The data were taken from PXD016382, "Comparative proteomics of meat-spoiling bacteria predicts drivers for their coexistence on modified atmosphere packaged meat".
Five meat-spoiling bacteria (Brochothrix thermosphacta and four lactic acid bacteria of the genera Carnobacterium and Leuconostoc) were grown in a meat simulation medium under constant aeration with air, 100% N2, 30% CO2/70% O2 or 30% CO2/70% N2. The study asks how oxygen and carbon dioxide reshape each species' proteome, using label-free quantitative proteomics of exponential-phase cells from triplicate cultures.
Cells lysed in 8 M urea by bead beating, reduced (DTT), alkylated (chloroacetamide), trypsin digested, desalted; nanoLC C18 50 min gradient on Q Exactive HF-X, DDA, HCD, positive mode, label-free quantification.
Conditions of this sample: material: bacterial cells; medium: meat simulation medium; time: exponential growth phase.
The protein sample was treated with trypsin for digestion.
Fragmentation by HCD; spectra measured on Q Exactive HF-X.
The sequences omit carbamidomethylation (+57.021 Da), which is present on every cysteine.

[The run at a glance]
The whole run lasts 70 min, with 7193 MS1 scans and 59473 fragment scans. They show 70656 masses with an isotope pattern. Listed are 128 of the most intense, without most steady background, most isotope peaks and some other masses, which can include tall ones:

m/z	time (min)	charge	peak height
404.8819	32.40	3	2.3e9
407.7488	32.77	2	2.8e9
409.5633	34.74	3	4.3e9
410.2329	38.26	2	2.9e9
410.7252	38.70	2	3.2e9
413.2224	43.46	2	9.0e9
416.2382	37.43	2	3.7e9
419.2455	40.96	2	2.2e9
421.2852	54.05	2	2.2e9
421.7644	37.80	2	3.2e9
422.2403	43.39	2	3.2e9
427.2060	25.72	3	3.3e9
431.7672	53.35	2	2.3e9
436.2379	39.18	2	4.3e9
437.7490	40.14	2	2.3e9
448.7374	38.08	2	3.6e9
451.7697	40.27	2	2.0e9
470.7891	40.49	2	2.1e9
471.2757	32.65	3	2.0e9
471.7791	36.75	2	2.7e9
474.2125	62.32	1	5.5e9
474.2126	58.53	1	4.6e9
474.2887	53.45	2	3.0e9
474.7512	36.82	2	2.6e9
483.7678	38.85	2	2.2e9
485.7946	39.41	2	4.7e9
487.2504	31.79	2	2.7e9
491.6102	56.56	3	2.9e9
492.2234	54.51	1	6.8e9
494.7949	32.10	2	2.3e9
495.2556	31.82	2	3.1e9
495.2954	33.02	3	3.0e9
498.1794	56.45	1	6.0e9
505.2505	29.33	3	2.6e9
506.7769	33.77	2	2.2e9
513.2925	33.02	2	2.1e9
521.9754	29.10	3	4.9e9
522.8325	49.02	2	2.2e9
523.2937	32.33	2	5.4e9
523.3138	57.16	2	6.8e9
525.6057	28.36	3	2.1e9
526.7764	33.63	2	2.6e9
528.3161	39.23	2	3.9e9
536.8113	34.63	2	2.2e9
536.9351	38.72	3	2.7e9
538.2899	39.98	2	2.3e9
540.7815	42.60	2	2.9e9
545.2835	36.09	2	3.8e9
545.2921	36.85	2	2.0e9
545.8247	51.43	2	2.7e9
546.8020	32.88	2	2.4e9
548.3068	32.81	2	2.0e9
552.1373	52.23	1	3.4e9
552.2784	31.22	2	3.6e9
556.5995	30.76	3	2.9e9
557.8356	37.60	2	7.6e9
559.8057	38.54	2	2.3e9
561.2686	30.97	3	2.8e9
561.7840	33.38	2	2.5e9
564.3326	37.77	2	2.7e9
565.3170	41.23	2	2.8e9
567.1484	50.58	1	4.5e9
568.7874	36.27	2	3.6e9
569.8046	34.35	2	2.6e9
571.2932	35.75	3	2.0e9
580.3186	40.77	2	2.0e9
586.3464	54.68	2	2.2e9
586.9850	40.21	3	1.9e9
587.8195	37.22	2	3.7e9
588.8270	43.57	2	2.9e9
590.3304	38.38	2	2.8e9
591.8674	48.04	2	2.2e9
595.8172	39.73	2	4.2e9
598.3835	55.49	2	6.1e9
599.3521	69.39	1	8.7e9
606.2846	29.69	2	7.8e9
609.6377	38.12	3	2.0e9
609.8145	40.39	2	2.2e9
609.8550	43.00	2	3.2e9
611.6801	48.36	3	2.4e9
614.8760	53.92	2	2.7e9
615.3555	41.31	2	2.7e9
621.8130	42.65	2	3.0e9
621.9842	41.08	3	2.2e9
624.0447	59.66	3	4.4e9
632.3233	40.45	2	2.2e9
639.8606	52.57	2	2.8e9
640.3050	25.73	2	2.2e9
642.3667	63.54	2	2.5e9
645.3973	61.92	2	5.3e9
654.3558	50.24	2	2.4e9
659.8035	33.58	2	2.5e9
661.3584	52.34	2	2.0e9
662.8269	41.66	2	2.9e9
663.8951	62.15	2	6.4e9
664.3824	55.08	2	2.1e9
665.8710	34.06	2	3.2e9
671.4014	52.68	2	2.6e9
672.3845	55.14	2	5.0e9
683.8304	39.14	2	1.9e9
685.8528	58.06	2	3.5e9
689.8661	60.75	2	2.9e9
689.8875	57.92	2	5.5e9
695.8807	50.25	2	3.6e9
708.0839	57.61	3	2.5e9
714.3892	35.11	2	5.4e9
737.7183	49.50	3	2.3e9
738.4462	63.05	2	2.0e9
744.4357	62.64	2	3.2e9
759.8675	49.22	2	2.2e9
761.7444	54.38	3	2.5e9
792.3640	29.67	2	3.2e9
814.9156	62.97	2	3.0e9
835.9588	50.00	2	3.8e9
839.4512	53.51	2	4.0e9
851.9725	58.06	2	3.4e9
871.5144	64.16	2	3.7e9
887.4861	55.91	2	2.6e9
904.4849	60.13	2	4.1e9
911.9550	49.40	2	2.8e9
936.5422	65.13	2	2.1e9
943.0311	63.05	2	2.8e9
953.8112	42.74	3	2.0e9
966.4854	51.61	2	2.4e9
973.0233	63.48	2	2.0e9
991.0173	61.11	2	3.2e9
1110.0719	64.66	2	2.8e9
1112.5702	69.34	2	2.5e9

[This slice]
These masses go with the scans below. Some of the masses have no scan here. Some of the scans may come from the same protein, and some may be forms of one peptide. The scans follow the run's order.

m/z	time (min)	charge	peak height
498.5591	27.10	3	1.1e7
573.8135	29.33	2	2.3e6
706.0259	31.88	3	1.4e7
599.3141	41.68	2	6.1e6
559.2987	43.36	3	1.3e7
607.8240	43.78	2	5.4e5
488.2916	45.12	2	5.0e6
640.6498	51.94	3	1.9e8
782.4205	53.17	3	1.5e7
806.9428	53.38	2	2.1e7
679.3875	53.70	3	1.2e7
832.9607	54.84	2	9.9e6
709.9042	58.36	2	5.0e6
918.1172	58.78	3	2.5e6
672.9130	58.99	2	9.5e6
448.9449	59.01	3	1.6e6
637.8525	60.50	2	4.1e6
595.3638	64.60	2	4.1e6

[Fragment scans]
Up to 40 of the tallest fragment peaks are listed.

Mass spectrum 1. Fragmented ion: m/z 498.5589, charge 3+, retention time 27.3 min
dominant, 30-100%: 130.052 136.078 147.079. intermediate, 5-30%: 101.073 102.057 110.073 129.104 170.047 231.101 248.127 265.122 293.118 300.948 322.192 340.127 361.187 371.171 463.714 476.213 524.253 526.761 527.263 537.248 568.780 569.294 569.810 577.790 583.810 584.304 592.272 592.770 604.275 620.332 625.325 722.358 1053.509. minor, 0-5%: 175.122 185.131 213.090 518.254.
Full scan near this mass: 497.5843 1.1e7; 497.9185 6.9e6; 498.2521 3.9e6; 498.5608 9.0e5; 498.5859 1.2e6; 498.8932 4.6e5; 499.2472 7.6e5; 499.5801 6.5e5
Putative peptide: YEQFGQHQN[+0.9840]GER (secure)
Annotated peaks:
mz,ion
101.073,imm(Q)
102.057,imm(E)
110.073,imm(H)
136.078,imm(Y)
175.122,y1
265.122,a2
293.118,b2
361.187,y3
371.171,y6^2+
463.714,y8^2+
476.213,y4
537.248,y9^2+
592.272,y10-H2O^2+
592.770,y10-NH3^2+
604.275,y5

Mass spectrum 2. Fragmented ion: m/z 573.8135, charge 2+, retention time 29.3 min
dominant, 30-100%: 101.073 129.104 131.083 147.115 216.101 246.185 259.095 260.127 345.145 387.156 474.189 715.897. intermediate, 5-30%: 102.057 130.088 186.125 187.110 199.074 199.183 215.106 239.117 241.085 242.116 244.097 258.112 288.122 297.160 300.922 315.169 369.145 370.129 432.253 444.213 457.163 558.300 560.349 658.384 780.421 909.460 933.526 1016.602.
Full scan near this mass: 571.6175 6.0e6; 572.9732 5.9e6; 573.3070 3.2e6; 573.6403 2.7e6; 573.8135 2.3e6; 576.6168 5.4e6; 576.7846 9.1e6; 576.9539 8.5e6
Putative peptide: SADEAIKEVGK (probable)
Annotated peaks:
mz,ion
130.088,y1-NH3
131.083,a2
147.115,y1
186.125,y2-H2O
187.110,y2-NH3
432.253,y4
474.189,b5
560.349,y5

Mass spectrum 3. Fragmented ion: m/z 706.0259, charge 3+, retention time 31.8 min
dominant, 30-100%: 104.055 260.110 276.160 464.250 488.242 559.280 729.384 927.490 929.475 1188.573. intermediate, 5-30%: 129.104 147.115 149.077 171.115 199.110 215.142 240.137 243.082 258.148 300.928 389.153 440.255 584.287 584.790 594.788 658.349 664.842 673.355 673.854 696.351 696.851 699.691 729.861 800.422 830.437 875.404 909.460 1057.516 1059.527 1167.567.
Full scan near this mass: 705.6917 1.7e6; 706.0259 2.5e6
Putative peptide: MQEKDKDLAEPTAVAPDEK at M+1 (secure)
Annotated peaks:
mz,ion
104.055,imm(M)
129.104,y1-H2O
147.115,y1
171.115,int AV
199.110,int PT
243.082,b2-NH3
258.148,y2-H2O
260.110,b2
276.160,y2
389.153,b3
440.255,int PTAVA
464.250,y9^2+
488.242,y4
559.280,y5
594.788,b10^2+
658.349,y6
699.691,precursor-H2O^3+
729.384,y7
830.437,y8
875.404,b7
927.490,y9
1059.527,b9
1188.573,b10

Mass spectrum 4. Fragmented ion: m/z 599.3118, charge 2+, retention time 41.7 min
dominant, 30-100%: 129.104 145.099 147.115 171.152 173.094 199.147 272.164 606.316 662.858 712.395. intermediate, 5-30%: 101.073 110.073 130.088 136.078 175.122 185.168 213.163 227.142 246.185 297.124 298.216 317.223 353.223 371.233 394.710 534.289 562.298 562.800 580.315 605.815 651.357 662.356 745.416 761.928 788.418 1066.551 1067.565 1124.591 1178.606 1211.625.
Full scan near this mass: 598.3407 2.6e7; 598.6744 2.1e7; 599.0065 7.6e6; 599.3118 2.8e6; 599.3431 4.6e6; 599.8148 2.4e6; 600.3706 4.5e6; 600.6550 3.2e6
Putative peptide: [-17.0265]-QANLHALYER (probable)
Annotated peaks:
mz,ion
101.073,imm(Q)
110.073,imm(H)
136.078,imm(Y)
175.122,y1
297.124,b3
394.710,y6^2+
580.315,y4
651.357,y5
788.418,y6

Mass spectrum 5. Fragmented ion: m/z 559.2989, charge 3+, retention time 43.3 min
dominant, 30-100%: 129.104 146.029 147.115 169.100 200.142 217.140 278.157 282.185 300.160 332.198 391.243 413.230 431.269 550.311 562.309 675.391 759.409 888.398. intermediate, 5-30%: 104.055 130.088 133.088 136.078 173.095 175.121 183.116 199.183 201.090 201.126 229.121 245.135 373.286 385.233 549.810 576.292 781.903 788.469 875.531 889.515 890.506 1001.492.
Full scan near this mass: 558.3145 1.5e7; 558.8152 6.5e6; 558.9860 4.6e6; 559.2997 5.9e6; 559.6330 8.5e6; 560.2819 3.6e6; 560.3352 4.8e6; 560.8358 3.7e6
Putative peptide: IDDKTEGELLMVGQK (secure)
Annotated peaks:
mz,ion
104.055,imm(M)
129.104,y1-H2O
130.088,y1-NH3
147.115,y1
201.126,a2
229.121,b2
300.160,int GEL
332.198,y3
431.269,y4
562.309,y5
675.391,y6
781.903,y14^2+
888.398,b8
1001.492,b9

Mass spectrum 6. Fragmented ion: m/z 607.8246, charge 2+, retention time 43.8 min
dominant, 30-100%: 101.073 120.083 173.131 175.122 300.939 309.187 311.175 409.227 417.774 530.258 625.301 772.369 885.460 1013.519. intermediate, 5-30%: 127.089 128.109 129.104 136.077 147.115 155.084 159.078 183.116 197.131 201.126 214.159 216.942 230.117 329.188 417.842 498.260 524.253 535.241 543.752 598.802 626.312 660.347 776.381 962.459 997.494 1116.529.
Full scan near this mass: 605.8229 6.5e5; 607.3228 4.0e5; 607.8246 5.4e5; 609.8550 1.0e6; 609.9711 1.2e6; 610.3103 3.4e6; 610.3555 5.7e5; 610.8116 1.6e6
Putative peptide: VTQLFTDAYR at M+1 (secure)
Annotated peaks:
mz,ion
101.073,imm(Q)
120.083,imm(F)
136.077,imm(Y)
173.131,a2
175.122,y1
183.116,b2-H2O
201.126,b2
230.117,int TQ
311.175,b3-H2O
329.188,b3
409.227,y3
498.260,y8-H2O^2+
524.253,y4
598.802,precursor-NH3^2+
625.301,y5
772.369,y6
885.460,y7
1013.519,y8

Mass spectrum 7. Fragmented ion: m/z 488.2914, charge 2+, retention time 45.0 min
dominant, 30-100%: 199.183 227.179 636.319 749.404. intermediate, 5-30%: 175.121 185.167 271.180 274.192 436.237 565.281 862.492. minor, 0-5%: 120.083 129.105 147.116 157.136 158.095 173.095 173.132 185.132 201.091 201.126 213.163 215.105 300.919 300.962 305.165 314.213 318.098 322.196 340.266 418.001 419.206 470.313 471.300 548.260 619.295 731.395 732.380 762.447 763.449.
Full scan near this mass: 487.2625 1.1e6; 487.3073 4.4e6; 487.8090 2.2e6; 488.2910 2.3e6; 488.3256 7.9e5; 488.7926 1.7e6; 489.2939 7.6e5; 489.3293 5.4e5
Putative peptide: IILAENFR (secure)
Annotated peaks:
mz,ion
120.083,imm(F)
157.136,int LA-CO
158.095,y1-NH3
173.095,int AE-CO
175.121,y1
185.132,int LA
199.183,a2
201.091,int AE
227.179,b2
305.165,y2-NH3
340.266,b3
419.206,y3-NH3
436.237,y3
548.260,y4-NH3
565.281,y4
619.295,y5-NH3
636.319,y5
731.395,y6-H2O
732.380,y6-NH3
749.404,y6
862.492,y7

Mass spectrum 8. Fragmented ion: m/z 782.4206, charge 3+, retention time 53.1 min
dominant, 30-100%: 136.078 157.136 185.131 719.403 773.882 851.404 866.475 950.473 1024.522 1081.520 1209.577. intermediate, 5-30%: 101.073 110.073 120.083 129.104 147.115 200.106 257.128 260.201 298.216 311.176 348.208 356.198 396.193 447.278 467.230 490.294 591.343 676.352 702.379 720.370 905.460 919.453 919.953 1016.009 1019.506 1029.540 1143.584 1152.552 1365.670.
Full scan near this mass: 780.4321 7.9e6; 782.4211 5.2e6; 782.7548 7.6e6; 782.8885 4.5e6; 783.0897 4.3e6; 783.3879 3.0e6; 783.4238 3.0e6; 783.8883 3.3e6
Putative peptide: LAIPIHVNDTQNYFQTTEIK (secure)
Annotated peaks:
mz,ion
101.073,imm(Q)
110.073,imm(H)
120.083,imm(F)
129.104,y1-H2O
136.078,imm(Y)
147.115,y1
157.136,a2
185.131,b2
260.201,y2
298.216,b3
348.208,int PIH
447.278,int PIHV
490.294,y4
591.343,y5
676.352,int PIHVND
702.379,y6-NH3
719.403,y6
866.475,y7
919.453,y15^2+
919.953,y15^2+ 13C
1016.009,y17-NH3^2+
1024.522,y17^2+
1029.540,y8
1143.584,y9
Looks chimeric with: QAGVGAMVMSEISER, 2+, precursor 782.89. Ions: b2 200.106, b3 257.128, b4 356.198, y7 851.404, y8 950.473, y9 1081.520, y10 1152.552, y11 1209.577, y13 1365.670

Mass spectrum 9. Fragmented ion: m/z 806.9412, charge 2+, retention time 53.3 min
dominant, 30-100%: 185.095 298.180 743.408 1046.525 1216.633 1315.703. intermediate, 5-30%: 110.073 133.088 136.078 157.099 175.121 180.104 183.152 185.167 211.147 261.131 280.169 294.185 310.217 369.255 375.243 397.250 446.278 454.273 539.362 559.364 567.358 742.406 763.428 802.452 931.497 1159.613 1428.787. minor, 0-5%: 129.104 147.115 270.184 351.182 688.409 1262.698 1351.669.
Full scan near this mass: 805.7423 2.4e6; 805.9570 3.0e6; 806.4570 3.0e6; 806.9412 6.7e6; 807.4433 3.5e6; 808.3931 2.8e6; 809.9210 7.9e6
Putative peptide: SPIVGLDENELASIR (secure)
Annotated peaks:
mz,ion
157.099,a2
175.121,y1
183.152,int PI-CO
185.095,b2
211.147,int PI
270.184,a3
280.169,b3-H2O
298.180,b3
310.217,int PIV
369.255,a4
375.243,y3
397.250,b4
446.278,y4
454.273,b5
539.362,a6
559.364,y5
567.358,b6
688.409,y6
763.428,y14^2+
802.452,y7
931.497,y8
1046.525,y9
1159.613,y10
1216.633,y11
1315.703,y12
1428.787,y13

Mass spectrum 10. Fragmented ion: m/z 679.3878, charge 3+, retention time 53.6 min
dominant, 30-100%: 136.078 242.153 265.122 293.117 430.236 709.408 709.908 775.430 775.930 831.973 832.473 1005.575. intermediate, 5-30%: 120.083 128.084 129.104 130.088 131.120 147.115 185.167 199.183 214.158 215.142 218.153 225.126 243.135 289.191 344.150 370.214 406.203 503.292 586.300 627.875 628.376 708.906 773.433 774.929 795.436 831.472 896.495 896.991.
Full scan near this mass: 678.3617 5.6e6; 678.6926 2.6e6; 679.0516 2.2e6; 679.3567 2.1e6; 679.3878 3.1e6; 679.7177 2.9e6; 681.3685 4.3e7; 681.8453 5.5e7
Putative peptide: IQQLIASEFPIYDKELK at M+1 (probable)
Annotated peaks:
mz,ion
120.083,imm(F)
129.104,y1-H2O
130.088,y1-NH3
136.078,imm(Y)
147.115,y1
214.158,a2
225.126,b2-NH3
242.153,b2
370.214,b3
503.292,y8^2+
795.436,y6
1005.575,y8

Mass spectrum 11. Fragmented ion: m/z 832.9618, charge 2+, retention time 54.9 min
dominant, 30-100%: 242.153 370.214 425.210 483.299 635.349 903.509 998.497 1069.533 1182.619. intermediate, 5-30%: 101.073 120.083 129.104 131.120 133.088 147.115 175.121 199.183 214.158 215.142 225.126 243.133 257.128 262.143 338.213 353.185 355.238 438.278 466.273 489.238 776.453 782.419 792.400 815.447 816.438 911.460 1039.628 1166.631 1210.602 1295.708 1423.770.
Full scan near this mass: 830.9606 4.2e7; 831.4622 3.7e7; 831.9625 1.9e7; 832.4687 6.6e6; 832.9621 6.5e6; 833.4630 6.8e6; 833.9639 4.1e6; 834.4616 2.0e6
Putative peptide: IQQLIASEFPIYDK (secure)
Annotated peaks:
mz,ion
101.073,imm(Q)
120.083,imm(F)
129.104,y1-H2O
147.115,y1
214.158,a2
225.126,b2-NH3
242.153,b2
257.128,int QQ
262.143,y2
353.185,b3-NH3
355.238,int QLI
370.214,b3
425.210,y3
466.273,b4-NH3
483.299,b4
489.238,int PIYD
635.349,y5
782.419,y6
911.460,y7
998.497,y8
1069.533,y9
1182.619,y10
1295.708,y11
1423.770,y12

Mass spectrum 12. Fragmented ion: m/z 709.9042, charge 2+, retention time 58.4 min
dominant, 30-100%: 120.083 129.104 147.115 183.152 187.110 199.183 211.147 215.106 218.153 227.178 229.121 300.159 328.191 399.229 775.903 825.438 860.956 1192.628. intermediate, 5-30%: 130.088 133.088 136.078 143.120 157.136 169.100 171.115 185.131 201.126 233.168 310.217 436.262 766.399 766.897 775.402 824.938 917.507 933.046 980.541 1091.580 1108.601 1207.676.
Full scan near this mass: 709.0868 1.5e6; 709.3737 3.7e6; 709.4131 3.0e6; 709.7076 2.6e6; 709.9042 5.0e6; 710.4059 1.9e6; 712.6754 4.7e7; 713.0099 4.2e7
Putative peptide: LLTDETEMLLLK (probable)
Annotated peaks:
mz,ion
130.088,y1-NH3
147.115,y1
199.183,a2
227.178,b2
310.217,b3-H2O
1091.580,y9
1192.628,y10

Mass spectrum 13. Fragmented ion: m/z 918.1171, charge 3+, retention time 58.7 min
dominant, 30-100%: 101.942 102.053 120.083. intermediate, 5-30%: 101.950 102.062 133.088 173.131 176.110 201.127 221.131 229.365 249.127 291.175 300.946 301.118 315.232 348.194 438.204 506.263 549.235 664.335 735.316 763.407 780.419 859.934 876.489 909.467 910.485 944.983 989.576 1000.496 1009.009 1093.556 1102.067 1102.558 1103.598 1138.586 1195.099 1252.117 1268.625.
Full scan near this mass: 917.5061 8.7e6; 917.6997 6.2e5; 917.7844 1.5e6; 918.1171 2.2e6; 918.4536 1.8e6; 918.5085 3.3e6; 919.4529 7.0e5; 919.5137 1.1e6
Putative peptide: FTDGQWQAVYEEGHNILVSASAGSGK at M+1 (secure)
Annotated peaks:
mz,ion
120.083,imm(F)
221.131,a2
249.127,b2
291.175,y3
301.118,int DGQ
348.194,y4
506.263,y6
549.235,b5
664.335,y8
735.316,b6
763.407,y9
859.934,y17^2+
876.489,y10
909.467,y18^2+
944.983,y19^2+
989.576,y11
1000.496,y20-NH3^2+
1009.009,y20^2+
1093.556,y21-NH3^2+
1102.067,y21^2+
1103.598,y12
1252.117,y24^2+

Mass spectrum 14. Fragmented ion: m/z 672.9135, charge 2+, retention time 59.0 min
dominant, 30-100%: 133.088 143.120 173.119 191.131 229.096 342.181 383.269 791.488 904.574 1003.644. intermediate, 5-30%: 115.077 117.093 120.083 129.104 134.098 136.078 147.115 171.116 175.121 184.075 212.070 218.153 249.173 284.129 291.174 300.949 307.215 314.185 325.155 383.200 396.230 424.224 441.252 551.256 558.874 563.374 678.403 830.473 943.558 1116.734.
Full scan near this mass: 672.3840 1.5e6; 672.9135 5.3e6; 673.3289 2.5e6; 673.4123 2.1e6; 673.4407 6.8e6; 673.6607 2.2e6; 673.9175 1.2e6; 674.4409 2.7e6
Putative peptide: NNLVLLDIFKR (secure)
Annotated peaks:
mz,ion
120.083,imm(F)
175.121,y1
212.070,b2-NH3
229.096,b2
314.185,a3
325.155,b3-NH3
342.181,b3
424.224,b4-NH3
441.252,b4
558.874,y9^2+
563.374,y4
678.403,y5
791.488,y6
904.574,y7
1003.644,y8
1116.734,y9

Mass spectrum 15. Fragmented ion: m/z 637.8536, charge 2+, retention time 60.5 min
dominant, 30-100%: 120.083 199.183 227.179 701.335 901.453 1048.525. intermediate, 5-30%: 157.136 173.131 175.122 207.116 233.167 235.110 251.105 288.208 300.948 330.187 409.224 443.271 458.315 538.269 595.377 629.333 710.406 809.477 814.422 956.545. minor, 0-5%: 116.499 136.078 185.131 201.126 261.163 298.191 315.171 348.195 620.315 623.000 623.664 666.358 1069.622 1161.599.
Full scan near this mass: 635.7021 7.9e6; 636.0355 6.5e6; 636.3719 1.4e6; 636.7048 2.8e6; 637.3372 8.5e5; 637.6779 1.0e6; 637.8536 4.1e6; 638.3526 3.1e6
Putative peptide: LIFSLYEFSR (secure)
Annotated peaks:
mz,ion
120.083,imm(F)
136.078,imm(Y)
173.131,int SL-CO
175.122,y1
199.183,a2
201.126,int SL
207.116,int FS-CO
227.179,b2
233.167,int IF-CO
235.110,int FS
261.163,int IF
330.187,int IFS-H2O
348.195,int IFS
409.224,y3
443.271,b4-H2O
538.269,y4
629.333,precursor-NH3^2+
701.335,y5
814.422,y6
901.453,y7
1048.525,y8

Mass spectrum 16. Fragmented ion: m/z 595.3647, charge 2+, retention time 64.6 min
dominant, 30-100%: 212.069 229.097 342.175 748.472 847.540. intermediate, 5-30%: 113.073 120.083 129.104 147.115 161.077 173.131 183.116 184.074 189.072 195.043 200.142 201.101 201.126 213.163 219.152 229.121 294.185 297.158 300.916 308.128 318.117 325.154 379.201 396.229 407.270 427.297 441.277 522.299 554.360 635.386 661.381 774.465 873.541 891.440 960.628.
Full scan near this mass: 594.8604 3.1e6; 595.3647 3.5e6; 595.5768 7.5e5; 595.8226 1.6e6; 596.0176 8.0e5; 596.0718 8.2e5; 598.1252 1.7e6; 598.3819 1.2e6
Putative peptide: NNLVLLDIFK at M+1 (secure)
Annotated peaks:
mz,ion
120.083,imm(F)
129.104,y1-H2O
147.115,y1
201.101,a2
201.126,int LD-CO
212.069,b2-NH3
213.163,int LV
229.097,b2
229.121,int LD
294.185,y2
325.154,b3-NH3
407.270,y3
441.277,int VLLD
522.299,y4
635.386,y5
748.472,y6
847.540,y7
960.628,y8

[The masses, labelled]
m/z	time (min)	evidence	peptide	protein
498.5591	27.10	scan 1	YEQFGQHQN[+0.9840]GER	addA
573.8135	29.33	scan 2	SADEAIKEVGK	addA
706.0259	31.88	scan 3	MQEKDKDLAEPTAVAPDEK at M+1	addA
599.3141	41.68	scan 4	[-17.0265]-QANLHALYER	addA
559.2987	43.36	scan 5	IDDKTEGELLMVGQK	addA
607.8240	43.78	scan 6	VTQLFTDAYR at M+1	addA
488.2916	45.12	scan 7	IILAENFR	addA
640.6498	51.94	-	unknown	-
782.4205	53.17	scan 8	LAIPIHVNDTQNYFQTTEIK	addA
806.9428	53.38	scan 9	SPIVGLDENELASIR	addA
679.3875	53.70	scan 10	IQQLIASEFPIYDKELK at M+1	addA
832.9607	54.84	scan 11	IQQLIASEFPIYDK	addA
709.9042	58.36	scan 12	LLTDETEMLLLK	addA
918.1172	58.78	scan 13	FTDGQWQAVYEEGHNILVSASAGSGK at M+1	addA
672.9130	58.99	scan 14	NNLVLLDIFKR	addA
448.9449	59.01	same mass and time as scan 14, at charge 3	NNLVLLDIFKR	addA
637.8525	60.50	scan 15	LIFSLYEFSR	addA
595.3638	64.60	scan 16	NNLVLLDIFK at M+1	addA

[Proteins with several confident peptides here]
- Scans 1, 2, 3, 4, 5, 6, 7, 8, 9, 10, 11, 12, 13, 14, 15 and 16: 16 peptides of ATP-dependent helicase/nuclease subunit A (addA, A0A7Z8G4J8). These scans cover residues 14-39, 135-146, 184-193, 301-311, 356-365, 466-485, 560-591, 610-640, 664-678, 760-769 and 791-809 of its 1264 residues.